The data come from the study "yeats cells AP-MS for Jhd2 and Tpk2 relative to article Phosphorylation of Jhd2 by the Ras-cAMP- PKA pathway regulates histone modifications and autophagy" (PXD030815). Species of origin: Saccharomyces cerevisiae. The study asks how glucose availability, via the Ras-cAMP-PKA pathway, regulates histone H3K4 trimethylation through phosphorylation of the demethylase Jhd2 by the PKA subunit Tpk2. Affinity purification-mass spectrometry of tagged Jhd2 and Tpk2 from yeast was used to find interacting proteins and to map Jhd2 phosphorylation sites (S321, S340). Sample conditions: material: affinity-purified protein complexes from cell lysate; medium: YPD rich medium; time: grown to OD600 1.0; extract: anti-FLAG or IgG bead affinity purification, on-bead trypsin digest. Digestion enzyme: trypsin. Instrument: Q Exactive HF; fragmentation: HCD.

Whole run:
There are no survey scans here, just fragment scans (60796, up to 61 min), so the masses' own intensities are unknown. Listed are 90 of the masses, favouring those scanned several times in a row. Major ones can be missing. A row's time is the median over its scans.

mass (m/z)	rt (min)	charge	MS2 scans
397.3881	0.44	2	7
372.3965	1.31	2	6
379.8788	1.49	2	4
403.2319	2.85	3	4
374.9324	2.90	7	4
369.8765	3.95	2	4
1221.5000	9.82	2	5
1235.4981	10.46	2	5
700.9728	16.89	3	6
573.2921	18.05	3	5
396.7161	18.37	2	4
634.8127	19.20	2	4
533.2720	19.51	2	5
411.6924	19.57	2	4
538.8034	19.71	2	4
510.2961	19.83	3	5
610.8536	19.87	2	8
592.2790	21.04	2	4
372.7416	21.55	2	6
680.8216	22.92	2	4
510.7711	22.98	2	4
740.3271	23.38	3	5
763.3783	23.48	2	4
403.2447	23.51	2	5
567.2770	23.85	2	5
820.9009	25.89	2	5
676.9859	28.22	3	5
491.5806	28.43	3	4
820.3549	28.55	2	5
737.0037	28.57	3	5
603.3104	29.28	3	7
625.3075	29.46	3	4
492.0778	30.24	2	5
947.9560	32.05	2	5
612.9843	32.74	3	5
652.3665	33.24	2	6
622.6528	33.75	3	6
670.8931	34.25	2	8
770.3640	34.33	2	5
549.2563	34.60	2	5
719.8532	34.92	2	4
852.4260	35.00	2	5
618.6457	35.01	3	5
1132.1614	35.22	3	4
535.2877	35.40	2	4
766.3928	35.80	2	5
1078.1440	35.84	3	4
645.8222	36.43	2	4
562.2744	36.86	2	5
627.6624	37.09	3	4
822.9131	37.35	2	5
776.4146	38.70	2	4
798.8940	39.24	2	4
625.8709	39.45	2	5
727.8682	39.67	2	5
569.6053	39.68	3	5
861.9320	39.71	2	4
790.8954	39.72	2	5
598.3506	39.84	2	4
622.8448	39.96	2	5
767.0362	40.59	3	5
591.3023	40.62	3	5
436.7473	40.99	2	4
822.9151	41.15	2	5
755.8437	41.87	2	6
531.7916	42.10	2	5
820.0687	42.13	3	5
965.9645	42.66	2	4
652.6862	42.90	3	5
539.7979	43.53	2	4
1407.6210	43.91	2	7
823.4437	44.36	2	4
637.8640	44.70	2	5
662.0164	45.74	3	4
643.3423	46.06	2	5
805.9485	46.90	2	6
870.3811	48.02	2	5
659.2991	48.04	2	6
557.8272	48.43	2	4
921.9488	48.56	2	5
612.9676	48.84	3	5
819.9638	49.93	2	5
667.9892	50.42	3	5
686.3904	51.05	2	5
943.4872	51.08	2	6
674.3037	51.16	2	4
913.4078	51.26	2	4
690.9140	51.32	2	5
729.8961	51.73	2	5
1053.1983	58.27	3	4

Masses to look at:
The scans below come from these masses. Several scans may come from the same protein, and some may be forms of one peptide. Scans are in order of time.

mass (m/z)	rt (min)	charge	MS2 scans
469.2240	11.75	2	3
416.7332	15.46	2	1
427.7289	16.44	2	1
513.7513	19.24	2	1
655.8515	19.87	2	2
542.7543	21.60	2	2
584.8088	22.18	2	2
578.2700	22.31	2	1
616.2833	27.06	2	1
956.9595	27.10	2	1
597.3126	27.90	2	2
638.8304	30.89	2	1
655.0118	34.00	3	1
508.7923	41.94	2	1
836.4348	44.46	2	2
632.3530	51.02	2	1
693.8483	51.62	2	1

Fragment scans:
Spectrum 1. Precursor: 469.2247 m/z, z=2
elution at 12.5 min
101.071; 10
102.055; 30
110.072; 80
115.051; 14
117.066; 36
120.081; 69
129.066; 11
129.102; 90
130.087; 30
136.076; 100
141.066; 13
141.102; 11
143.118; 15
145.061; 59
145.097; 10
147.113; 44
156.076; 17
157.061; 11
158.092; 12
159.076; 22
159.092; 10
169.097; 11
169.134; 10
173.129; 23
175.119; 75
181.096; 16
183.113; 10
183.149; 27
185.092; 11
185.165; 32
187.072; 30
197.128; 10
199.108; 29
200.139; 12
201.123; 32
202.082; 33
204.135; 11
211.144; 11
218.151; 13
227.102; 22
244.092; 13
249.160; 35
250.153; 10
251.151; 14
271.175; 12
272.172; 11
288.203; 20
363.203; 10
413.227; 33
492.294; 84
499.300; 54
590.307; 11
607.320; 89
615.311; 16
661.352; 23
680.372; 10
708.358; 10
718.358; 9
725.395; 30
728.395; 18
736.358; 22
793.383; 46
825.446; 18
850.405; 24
Top hit: SGGEDGFIR
Reliability: fairly confident
Other possibilities: none in contention
Marked peaks:
- 175.119: y1 +R
- 288.203: y2 +I
- 492.294: y4 +GF
- 607.320: y5 +D
- 736.358: y6 +E
- 793.383: y7 +G
- 850.405: y8 +G
- 145.061: b2 +SG
- 202.082: b3 +G
- 158.092: y1-17
- 271.175: y2-17
- 718.358: y6-18
- 117.066: a2
- 244.092: GGE internal
- 102.055: immonium E
- 120.081: immonium F

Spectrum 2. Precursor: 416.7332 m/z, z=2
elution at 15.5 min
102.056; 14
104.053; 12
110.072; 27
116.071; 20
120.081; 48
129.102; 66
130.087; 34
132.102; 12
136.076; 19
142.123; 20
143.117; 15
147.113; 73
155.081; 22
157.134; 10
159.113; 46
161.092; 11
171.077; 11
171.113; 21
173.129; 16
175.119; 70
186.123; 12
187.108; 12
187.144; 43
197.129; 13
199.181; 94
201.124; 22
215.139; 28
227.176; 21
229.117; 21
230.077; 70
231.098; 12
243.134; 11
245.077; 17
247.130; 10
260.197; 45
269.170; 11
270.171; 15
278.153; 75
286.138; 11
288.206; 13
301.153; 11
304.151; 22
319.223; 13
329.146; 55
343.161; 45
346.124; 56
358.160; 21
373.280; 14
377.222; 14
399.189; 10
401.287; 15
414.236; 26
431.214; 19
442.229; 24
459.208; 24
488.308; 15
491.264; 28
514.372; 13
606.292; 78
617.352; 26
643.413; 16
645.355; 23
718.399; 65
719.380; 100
Top hit: ILDNVMK
Reliability: confident
Other possibilities: none in contention
Marked peaks:
- 147.113: y1 +K
- 278.153: y2 +M
- 377.222: y3 +V
- 491.264: y4 +N
- 606.292: y5 +D
- 719.380: y6 +L
- 227.176: b2 +IL
- 129.102: y1-18
- 130.087: y1-17
- 199.181: a2
- 329.146: DNV internal
- 343.161: LDN internal
- 442.229: LDNV internal
- 104.053: immonium M

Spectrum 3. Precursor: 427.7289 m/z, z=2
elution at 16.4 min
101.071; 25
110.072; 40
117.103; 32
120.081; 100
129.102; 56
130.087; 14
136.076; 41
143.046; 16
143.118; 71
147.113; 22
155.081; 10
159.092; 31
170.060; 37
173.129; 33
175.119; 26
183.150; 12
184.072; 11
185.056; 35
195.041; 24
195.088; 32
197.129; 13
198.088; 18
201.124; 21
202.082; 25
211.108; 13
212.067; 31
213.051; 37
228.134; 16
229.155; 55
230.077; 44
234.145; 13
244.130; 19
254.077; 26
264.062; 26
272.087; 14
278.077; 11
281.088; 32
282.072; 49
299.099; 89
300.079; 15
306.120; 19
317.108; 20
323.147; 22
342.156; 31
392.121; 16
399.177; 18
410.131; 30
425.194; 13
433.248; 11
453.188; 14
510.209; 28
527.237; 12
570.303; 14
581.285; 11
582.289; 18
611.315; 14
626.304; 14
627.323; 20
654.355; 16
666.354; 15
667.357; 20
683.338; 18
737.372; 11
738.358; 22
Top hit: VQGHFGPL
Reliability: leaning
Other possibilities: none in contention
Marked peaks:
- 229.155: y2 +PL
- 433.248: y4 +FG
- 570.303: y5 +H
- 627.323: y6 +G
- 228.134: b2 +VQ
- 626.304: b6
- 738.358: y7-17
- 211.108: b2-17
- 101.071: immonium Q
- 110.072: immonium H
- 120.081: immonium F

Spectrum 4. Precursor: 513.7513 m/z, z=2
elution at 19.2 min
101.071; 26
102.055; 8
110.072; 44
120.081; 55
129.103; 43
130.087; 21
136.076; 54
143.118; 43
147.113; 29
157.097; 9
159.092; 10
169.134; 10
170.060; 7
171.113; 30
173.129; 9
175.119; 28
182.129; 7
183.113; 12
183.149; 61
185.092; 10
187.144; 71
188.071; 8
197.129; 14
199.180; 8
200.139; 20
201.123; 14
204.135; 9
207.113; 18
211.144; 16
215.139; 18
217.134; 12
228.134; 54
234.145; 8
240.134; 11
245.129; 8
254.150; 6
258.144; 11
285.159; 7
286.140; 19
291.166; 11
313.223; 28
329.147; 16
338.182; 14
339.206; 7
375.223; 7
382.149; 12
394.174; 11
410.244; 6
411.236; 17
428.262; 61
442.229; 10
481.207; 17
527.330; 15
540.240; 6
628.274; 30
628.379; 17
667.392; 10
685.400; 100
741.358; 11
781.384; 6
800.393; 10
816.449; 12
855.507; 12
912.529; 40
Top hit: GDLLFSC[Carbamidomethyl]SK
Reliability: fairly confident
Other possibilities: none in contention
Marked peaks:
- 147.113: y1 +K
- 234.145: y2 +S
- 394.174: y3 +C[Carbamidomethyl]
- 481.207: y4 +S
- 628.274: y5 +F
- 741.358: y6 +L
- 286.140: b3 +GDL
- 129.103: y1-18
- 130.087: y1-17
- 258.144: a3
- 120.081: immonium F

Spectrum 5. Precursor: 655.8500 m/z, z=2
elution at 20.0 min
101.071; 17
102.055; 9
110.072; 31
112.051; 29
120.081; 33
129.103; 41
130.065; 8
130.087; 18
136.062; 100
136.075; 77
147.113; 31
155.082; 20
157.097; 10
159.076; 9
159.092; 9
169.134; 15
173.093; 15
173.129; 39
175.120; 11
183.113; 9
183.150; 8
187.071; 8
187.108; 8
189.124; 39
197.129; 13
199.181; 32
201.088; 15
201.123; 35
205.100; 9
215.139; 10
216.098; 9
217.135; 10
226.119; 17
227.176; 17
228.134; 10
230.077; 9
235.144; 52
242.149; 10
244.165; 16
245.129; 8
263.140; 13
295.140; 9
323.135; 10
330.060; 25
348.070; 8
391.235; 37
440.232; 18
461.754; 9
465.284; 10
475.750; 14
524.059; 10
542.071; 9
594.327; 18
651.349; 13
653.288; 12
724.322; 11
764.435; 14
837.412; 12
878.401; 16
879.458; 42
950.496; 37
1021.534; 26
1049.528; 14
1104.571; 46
Top hit: IITHEGLDAATVA
Reliability: confident
Other possibilities: none in contention
Marked peaks:
- 189.124: y2 +VA
- 227.176: b2 +II
- 465.284: b4 +TH
- 594.327: b5 +E
- 651.349: b6 +G
- 764.435: b7 +L
- 879.458: b8 +D
- 440.232: b8^2+
- 950.496: b9 +A
- 475.750: b9^2+
- 1021.534: b10 +A
- 1104.571: b11-18
- 199.181: a2
- 102.055: immonium E
- 110.072: immonium H

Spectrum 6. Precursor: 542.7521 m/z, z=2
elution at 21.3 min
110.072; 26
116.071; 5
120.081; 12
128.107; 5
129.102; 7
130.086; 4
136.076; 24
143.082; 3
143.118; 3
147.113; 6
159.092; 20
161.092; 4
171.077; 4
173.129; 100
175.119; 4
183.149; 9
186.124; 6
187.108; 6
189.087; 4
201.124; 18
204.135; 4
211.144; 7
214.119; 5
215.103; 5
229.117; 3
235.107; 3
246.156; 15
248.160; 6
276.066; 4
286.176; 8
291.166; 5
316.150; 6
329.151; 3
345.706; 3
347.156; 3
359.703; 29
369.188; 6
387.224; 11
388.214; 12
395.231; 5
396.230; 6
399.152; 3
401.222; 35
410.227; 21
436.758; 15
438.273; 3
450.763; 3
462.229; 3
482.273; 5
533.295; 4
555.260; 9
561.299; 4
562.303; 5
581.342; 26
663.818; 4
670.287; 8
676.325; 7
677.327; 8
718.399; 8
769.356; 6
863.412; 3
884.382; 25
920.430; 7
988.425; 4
Top hit: SIDVDC[Carbamidomethyl]FTK
Reliability: confident
Other possibilities: none in contention
Marked peaks:
- 147.113: y1 +K
- 248.160: y2 +T
- 395.231: y3 +F
- 555.260: y4 +C[Carbamidomethyl]
- 670.287: y5 +D
- 769.356: y6 +V
- 884.382: y7 +D
- 201.124: b2 +SI
- 316.150: b3 +D
- 129.102: y1-18
- 130.086: y1-17
- 173.129: a2
- 120.081: immonium F

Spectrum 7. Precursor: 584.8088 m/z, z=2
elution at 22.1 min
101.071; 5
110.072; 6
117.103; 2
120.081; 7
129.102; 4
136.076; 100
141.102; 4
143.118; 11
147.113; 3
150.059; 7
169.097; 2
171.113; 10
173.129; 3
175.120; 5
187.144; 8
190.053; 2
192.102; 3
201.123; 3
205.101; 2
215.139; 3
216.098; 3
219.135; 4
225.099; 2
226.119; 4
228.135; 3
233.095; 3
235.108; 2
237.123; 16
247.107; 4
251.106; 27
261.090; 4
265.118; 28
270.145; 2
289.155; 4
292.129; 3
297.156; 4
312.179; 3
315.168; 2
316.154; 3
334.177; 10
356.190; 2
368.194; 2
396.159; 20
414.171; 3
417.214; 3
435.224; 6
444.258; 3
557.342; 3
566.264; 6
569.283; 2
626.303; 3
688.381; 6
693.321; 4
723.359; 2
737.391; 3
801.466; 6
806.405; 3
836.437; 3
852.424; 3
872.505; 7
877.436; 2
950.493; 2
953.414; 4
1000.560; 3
Top hit: VQGHFGPLNTV
Reliability: fairly confident
Other possibilities: none in contention
Marked peaks:
- 219.135: y2 +TV
- 228.135: b2 +VQ
- 569.283: b5 +GHF
- 626.303: b6 +G
- 723.359: b7 +P
- 836.437: b8 +L
- 950.493: b9 +N
- 201.123: y2-18
- 315.168: y3-18
- 316.154: y3-17
- 101.071: immonium Q
- 110.072: immonium H
- 120.081: immonium F

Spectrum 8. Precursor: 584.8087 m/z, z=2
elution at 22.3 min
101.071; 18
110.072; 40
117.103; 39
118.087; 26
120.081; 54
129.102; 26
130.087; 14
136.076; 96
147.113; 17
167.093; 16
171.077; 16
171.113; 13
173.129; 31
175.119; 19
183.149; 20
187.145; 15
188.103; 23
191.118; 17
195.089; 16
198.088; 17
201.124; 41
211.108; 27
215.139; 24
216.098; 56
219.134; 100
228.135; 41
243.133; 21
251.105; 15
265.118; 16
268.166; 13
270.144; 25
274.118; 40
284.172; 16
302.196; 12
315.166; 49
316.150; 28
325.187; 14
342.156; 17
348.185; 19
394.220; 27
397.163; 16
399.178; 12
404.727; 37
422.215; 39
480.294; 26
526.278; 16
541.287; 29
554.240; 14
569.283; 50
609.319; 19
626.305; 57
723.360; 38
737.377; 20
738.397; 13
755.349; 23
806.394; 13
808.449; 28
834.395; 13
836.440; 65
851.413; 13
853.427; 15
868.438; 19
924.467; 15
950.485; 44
The same precursor as scan 7 and at about the same time. Recurring here: that scan's b2, b5, b6, b7, b8, b9 and y2.
Top hit: VQGHFGPLNTV
Reliability: confident
Other possibilities: none in contention
Marked peaks:
- 118.087: y1 +V
- 219.134: y2 +T
- 228.135: b2 +VQ
- 422.215: b4 +GH
- 569.283: b5 +F
- 626.305: b6 +G
- 723.360: b7 +P
- 836.440: b8 +L
- 950.485: b9 +N
- 201.124: y2-18
- 315.166: y3-18
- 316.150: y3-17
- 211.108: b2-17
- 394.220: a4
- 541.287: a5
- 808.449: a8
- 167.093: GH-28 internal
- 188.103: NT-28 internal
- 195.089: GH internal
- 198.088: NT-18 internal
- 216.098: NT internal
- 268.166: GPL internal
- 325.187: PLN internal
- 342.156: GHF internal
- 399.178: GHFG internal
- 101.071: immonium Q
- 110.072: immonium H
- 120.081: immonium F

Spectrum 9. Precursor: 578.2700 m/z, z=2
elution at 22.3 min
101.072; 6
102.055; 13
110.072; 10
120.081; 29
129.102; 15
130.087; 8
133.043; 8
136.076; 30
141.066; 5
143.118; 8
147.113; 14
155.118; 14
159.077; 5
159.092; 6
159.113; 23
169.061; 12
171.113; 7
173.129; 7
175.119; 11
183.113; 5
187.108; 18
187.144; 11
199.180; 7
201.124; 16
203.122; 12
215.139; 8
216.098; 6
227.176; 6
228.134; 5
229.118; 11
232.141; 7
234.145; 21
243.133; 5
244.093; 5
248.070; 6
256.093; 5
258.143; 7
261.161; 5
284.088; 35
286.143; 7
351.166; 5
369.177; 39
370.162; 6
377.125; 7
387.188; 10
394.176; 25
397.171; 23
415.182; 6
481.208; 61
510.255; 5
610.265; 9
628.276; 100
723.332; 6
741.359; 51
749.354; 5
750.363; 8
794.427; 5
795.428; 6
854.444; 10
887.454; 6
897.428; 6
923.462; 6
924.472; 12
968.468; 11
Compared with scan 4, this peptide measures about 129.04 Da heavier. Shared peaks include scan 4's y1, y2, y3, y4, y5 and y6. Shifted by that mass: scan 4's b3 to 415.182 (b4 here).
Top hit: EGDLLFSC[Carbamidomethyl]SK
Reliability: confident
Other possibilities: none in contention
Marked peaks:
- 147.113: y1 +K
- 234.145: y2 +S
- 394.176: y3 +C[Carbamidomethyl]
- 481.208: y4 +S
- 628.276: y5 +F
- 741.359: y6 +L
- 854.444: y7 +L
- 415.182: b4
- 129.102: y1-18
- 130.087: y1-17
- 610.265: y5-18
- 169.061: b2-18
- 284.088: b3-18
- 397.171: b4-18
- 510.255: b5-18
- 102.055: a1
- 159.077: a2
- 387.188: a4
- 199.180: LL-28 internal
- 201.124: DL-28 internal
- 227.176: LL internal
- 229.118: DL internal
- 248.070: SC[Carbamidomethyl] internal
- 261.161: LF internal
- 120.081: immonium F
- 133.043: immonium C(cam)

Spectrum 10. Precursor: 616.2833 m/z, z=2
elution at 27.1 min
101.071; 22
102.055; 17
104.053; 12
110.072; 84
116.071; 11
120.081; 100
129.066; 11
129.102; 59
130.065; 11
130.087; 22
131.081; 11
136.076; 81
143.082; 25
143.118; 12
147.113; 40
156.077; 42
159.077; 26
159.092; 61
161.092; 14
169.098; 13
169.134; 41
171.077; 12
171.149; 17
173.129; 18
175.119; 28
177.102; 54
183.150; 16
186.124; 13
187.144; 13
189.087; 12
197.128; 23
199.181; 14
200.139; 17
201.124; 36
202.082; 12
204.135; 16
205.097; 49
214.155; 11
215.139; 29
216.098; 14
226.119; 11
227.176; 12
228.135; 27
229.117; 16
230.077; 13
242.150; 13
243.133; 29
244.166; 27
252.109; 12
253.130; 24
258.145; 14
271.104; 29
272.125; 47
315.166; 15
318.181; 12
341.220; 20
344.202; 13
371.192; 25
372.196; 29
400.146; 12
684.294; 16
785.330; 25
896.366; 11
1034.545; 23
Top hit: GFLETGNLEDH
Reliability: fairly confident
Other possibilities: none in contention
Marked peaks:
- 156.077: y1 +H
- 271.104: y2 +D
- 400.146: y3 +E
- 684.294: y6 +GNL
- 205.097: b2 +GF
- 318.181: b3 +L
- 896.366: y8-18
- 177.102: a2
- 102.055: immonium E
- 110.072: immonium H
- 120.081: immonium F

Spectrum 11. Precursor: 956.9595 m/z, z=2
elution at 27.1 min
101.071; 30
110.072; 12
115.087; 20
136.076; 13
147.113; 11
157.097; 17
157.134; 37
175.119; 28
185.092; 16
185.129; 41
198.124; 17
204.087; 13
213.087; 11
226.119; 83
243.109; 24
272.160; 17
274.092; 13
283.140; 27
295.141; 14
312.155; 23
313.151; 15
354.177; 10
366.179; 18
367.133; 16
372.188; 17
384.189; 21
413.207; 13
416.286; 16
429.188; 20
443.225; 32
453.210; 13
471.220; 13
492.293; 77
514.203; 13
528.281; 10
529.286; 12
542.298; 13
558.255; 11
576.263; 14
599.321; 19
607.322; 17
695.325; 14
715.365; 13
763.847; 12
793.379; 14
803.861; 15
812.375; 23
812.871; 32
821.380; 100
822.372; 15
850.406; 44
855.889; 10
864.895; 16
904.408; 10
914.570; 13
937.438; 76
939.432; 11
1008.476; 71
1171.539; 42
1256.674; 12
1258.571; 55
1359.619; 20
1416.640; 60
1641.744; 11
Compared with scan 1, the neutral mass is about 975.47 Da heavier. The peaks in common include that scan's y1, y4, y5, y7 and y8.
Top hit: AISPQGTSYASGGEDGFIR
Reliability: confident
Other possibilities: none in contention
Marked peaks:
- 175.119: y1 +R
- 492.293: y4 +GFI
- 607.322: y5 +D
- 793.379: y7 +GE
- 850.406: y8 +G
- 937.438: y9 +S
- 1008.476: y10 +A
- 1171.539: y11 +Y
- 1258.571: y12 +S
- 1359.619: y13 +T
- 1416.640: y14 +G
- 1641.744: y16 +PQ
- 821.380: y16^2+
- 864.895: y17^2+ +S
- 185.129: b2 +AI
- 272.160: b3 +S
- 763.847: y15-18^2+
- 812.375: y16-18^2+
- 812.871: y16-17^2+
- 855.889: y17-18^2+
- 157.134: a2
- 157.097: SP-28 internal
- 185.092: SP internal
- 198.124: PQ-28 internal
- 226.119: PQ internal
- 283.140: PQG internal
- 295.141: SPQ-18 internal
- 313.151: SPQ internal
- 384.189: PQGT internal
- 471.220: PQGTS internal
- 101.071: immonium Q
- 136.076: immonium Y

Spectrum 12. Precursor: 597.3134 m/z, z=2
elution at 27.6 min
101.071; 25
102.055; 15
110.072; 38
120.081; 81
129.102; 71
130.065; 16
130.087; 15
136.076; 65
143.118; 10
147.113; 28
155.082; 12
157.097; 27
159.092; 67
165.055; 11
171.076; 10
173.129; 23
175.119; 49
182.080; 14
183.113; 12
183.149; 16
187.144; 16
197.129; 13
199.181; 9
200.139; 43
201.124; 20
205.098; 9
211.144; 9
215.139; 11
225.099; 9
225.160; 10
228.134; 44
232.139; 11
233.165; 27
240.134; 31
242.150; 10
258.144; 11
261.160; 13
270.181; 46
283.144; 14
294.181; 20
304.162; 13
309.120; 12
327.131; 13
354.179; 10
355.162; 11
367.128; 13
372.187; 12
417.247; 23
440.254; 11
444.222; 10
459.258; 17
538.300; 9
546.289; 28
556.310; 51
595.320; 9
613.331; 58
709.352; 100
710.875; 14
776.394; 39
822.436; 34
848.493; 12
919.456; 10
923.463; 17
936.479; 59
Top hit: GSINIYEIER
Reliability: confident
Other possibilities: none in contention
Marked peaks:
- 175.119: y1 +R
- 304.162: y2 +E
- 417.247: y3 +I
- 546.289: y4 +E
- 709.352: y5 +Y
- 822.436: y6 +I
- 936.479: y7 +N
- 258.144: b3 +GSI
- 372.187: b4 +N
- 919.456: y7-17
- 240.134: b3-18
- 354.179: b4-18
- 355.162: b4-17
- 102.055: immonium E
- 136.076: immonium Y

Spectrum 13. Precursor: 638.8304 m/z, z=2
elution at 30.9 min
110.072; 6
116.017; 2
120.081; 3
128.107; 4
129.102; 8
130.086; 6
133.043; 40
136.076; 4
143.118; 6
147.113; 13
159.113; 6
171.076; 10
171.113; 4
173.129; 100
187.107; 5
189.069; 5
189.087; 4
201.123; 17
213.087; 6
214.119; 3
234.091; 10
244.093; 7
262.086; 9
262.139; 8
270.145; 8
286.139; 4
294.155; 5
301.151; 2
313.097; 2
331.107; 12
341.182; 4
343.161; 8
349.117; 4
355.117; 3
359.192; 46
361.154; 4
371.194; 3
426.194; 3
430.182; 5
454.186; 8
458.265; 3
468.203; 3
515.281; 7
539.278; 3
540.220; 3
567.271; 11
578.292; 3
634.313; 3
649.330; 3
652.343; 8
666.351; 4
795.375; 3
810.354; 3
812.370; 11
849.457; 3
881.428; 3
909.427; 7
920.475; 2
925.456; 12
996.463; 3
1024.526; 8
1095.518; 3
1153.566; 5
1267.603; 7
Top hit: GLDAATVAGWSTK
Reliability: leaning
Other possibilities: none in contention
Marked peaks:
- 147.113: y1 +K
- 578.292: y5
- 649.330: y6 +A
- 849.457: y8 +TV
- 920.475: y9 +A
- 171.113: b2 +GL
- 286.139: b3 +D
- 129.102: y1-18
- 130.086: y1-17
- 143.118: a2

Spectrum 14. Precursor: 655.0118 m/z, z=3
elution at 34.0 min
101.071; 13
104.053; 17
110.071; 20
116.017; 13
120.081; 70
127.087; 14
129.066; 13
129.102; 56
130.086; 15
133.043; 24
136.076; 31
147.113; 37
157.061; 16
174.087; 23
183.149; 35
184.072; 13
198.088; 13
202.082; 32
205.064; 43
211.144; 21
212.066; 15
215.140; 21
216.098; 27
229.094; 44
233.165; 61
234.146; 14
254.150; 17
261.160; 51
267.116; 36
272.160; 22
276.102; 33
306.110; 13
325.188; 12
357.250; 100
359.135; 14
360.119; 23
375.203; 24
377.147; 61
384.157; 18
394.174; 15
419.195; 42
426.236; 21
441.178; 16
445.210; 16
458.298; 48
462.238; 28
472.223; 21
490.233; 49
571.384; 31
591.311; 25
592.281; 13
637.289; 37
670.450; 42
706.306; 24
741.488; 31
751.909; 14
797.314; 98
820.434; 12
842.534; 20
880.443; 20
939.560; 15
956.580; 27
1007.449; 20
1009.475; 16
Top hit: KYETDC[Carbamidomethyl]PLNTAVITPLK
Reliability: confident
Other possibilities: none in contention
Marked peaks:
- 147.113: y1 +K
- 357.250: y3 +PL
- 458.298: y4 +T
- 571.384: y5 +I
- 670.450: y6 +V
- 741.488: y7 +A
- 842.534: y8 +T
- 956.580: y9 +N
- 637.289: b5
- 797.314: b6 +C[Carbamidomethyl]
- 1007.449: b8 +PL
- 129.102: y1-18
- 130.086: y1-17
- 939.560: y9-17
- 254.150: TAV-18 internal
- 272.160: TAV internal
- 325.188: PLN internal
- 426.236: PLNT internal
- 133.043: immonium C(cam)
- 136.076: immonium Y

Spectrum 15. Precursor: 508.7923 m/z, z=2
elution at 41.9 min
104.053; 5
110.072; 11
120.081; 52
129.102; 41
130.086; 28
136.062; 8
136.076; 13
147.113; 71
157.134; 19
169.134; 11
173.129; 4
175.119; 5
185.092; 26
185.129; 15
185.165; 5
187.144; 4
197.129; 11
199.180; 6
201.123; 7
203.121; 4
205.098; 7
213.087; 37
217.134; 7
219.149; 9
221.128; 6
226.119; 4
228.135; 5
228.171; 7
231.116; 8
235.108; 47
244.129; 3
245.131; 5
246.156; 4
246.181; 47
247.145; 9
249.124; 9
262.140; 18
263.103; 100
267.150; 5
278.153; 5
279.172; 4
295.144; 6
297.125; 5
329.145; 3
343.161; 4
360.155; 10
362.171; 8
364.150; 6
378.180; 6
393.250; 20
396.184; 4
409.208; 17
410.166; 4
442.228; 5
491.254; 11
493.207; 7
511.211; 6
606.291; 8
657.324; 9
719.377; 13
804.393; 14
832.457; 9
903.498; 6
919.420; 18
Relative to scan 2, this peptide measures about 184.12 Da heavier. Recurring here: that scan's y1, y2, y5 and y6.
Top hit: LAILDNVMK
Reliability: confident
Other possibilities: none in contention
Marked peaks:
- 147.113: y1 +K
- 278.153: y2 +M
- 606.291: y5 +DNV
- 719.377: y6 +L
- 832.457: y7 +I
- 903.498: y8 +A
- 185.129: b2 +LA
- 129.102: y1-18
- 130.086: y1-17
- 157.134: a2
- 329.145: DNV internal
- 343.161: LDN internal
- 442.228: LDNV internal
- 104.053: immonium M

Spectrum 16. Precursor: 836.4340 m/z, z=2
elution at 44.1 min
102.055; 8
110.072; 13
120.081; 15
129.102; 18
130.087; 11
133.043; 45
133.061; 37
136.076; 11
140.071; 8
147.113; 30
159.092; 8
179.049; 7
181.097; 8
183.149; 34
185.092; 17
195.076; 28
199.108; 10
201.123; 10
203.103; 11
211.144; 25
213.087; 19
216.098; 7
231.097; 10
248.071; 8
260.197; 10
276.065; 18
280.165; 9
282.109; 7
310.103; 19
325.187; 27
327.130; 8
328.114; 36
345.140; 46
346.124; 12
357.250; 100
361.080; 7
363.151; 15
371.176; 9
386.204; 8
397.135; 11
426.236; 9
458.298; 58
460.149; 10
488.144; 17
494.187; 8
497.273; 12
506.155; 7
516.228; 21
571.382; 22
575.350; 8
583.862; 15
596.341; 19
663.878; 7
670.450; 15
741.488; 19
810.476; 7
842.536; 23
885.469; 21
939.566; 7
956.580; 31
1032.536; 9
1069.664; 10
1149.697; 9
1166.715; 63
Compared with scan 14, the neutral mass is about 291.16 Da lighter. Recurring here: that scan's y1, y3, y4, y5, y6, y7, y8 and y9. Shifted by that mass: scan 14's b5 to 346.124 (b3 here), b6 to 506.155 (b4 here).
Top hit: ETDC[Carbamidomethyl]PLNTAVITPLK
Reliability: confident
Other possibilities: none in contention
Marked peaks:
- 147.113: y1 +K
- 260.197: y2 +L
- 357.250: y3 +P
- 458.298: y4 +T
- 571.382: y5 +I
- 670.450: y6 +V
- 741.488: y7 +A
- 842.536: y8 +T
- 956.580: y9 +N
- 1069.664: y10 +L
- 1166.715: y11 +P
- 583.862: y11^2+
- 663.878: y12^2+ +C[Carbamidomethyl]
- 231.097: b2 +ET
- 346.124: b3 +D
- 506.155: b4 +C[Carbamidomethyl]
- 129.102: y1-18
- 130.087: y1-17
- 1149.697: y11-17
- 575.350: y11-17^2+
- 213.087: b2-18
- 328.114: b3-18
- 488.144: b4-18
- 102.055: a1
- 203.103: a2
- 181.097: TP-18 internal
- 183.149: PL-28 internal
- 199.108: TP internal
- 211.144: PL internal
- 216.098: NT internal
- 248.071: DC[Carbamidomethyl]-28 internal
- 276.065: DC[Carbamidomethyl] internal
- 325.187: PLN internal
- 371.176: C[Carbamidomethyl]PL internal
- 386.204: NTAV internal
- 426.236: PLNT internal
- 497.273: PLNTA internal
- 596.341: PLNTAV internal
- 133.043: immonium C(cam)

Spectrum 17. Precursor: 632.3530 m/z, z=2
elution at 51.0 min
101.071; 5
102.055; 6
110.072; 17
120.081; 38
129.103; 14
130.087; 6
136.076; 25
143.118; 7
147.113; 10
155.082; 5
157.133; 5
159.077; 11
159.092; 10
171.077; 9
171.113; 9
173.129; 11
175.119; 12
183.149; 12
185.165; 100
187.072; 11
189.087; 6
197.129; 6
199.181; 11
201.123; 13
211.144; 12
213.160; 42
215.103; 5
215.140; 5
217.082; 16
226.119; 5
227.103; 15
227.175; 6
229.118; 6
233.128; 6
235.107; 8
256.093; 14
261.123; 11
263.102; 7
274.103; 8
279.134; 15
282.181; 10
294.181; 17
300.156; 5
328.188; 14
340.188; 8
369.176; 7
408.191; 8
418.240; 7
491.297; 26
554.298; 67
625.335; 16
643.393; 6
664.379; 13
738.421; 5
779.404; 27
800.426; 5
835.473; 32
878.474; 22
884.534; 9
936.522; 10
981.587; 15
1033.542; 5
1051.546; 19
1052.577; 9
Top hit: LVDTPLAPYFK
Reliability: confident
Other possibilities: none in contention
Marked peaks:
- 147.113: y1 +K
- 294.181: y2 +F
- 554.298: y4 +PY
- 625.335: y5 +A
- 738.421: y6 +L
- 835.473: y7 +P
- 418.240: y7^2+
- 936.522: y8 +T
- 1051.546: y9 +D
- 213.160: b2 +LV
- 328.188: b3 +D
- 129.103: y1-18
- 130.087: y1-17
- 1033.542: y9-18
- 185.165: a2
- 183.149: PL-28 internal
- 189.087: DT-28 internal
- 211.144: PL internal
- 215.103: VD internal
- 217.082: DT internal
- 233.128: PY-28 internal
- 261.123: PY internal
- 282.181: PLA internal
- 408.191: PYF internal
- 120.081: immonium F
- 136.076: immonium Y

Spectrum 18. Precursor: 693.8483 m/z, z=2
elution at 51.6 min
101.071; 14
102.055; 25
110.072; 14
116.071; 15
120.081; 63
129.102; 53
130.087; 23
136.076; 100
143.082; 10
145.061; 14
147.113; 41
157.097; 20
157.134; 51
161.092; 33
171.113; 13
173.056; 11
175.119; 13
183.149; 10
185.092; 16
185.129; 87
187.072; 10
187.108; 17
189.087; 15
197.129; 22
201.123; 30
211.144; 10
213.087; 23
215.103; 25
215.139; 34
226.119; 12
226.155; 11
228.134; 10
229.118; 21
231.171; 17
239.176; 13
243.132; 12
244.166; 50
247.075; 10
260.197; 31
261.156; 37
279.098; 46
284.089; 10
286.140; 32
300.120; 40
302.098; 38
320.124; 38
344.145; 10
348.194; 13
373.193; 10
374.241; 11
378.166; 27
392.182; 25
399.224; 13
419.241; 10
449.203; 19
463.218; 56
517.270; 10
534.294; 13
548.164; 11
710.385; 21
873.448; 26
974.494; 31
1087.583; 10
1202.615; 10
Top hit: SPDLTYFITSSR
Reliability: fairly confident
Other possibilities: none in contention
Marked peaks:
- 175.119: y1 +R
- 710.385: y6
- 873.448: y7 +Y
- 974.494: y8 +T
- 1087.583: y9 +L
- 1202.615: y10 +D
- 185.092: b2 +SP
- 300.120: b3 +D
- 157.097: a2
- 120.081: immonium F
- 136.076: immonium Y

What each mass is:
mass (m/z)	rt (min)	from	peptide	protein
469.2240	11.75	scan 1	SGGEDGFIR	TIF34
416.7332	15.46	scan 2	ILDNVMK	TIF34
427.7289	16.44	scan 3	VQGHFGPL (uncertain)	TIF34, if the peptide is right
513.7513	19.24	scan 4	GDLLFSC[Carbamidomethyl]SK	TIF34
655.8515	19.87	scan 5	IITHEGLDAATVA	TIF34
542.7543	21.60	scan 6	SIDVDC[Carbamidomethyl]FTK	TIF34
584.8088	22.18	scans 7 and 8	VQGHFGPLNTV	TIF34
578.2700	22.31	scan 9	EGDLLFSC[Carbamidomethyl]SK	TIF34
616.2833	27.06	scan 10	GFLETGNLEDH	VMA6
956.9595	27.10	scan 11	AISPQGTSYASGGEDGFIR	TIF34
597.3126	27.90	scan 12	GSINIYEIER	TIF34
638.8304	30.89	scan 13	GLDAATVAGWSTK (uncertain)	TIF34, if the peptide is right
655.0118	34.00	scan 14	KYETDC[Carbamidomethyl]PLNTAVITPLK	TIF34
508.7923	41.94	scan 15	LAILDNVMK	TIF34
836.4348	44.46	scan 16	ETDC[Carbamidomethyl]PLNTAVITPLK	TIF34
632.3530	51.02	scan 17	LVDTPLAPYFK	VMA6
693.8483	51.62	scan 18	SPDLTYFITSSR	TIF34

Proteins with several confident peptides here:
- Scans 1, 2, 4, 5, 6, 7, 8, 9, 11, 12, 14, 15, 16 and 18: 13 peptides of Eukaryotic translation initiation factor 3 subunit I (TIF34, P40217). These scans cover residues 21-30, 57-65, 109-117, 120-129, 147-159, 205-216, 233-249 and 289-318 of its 347 residues. Scans 3 and 13 may belong here too.
- Scans 10 and 17: 2 peptides of V-type proton ATPase subunit d (VMA6, P32366). These scans cover residues 153-163 and 277-287 of its 345 residues.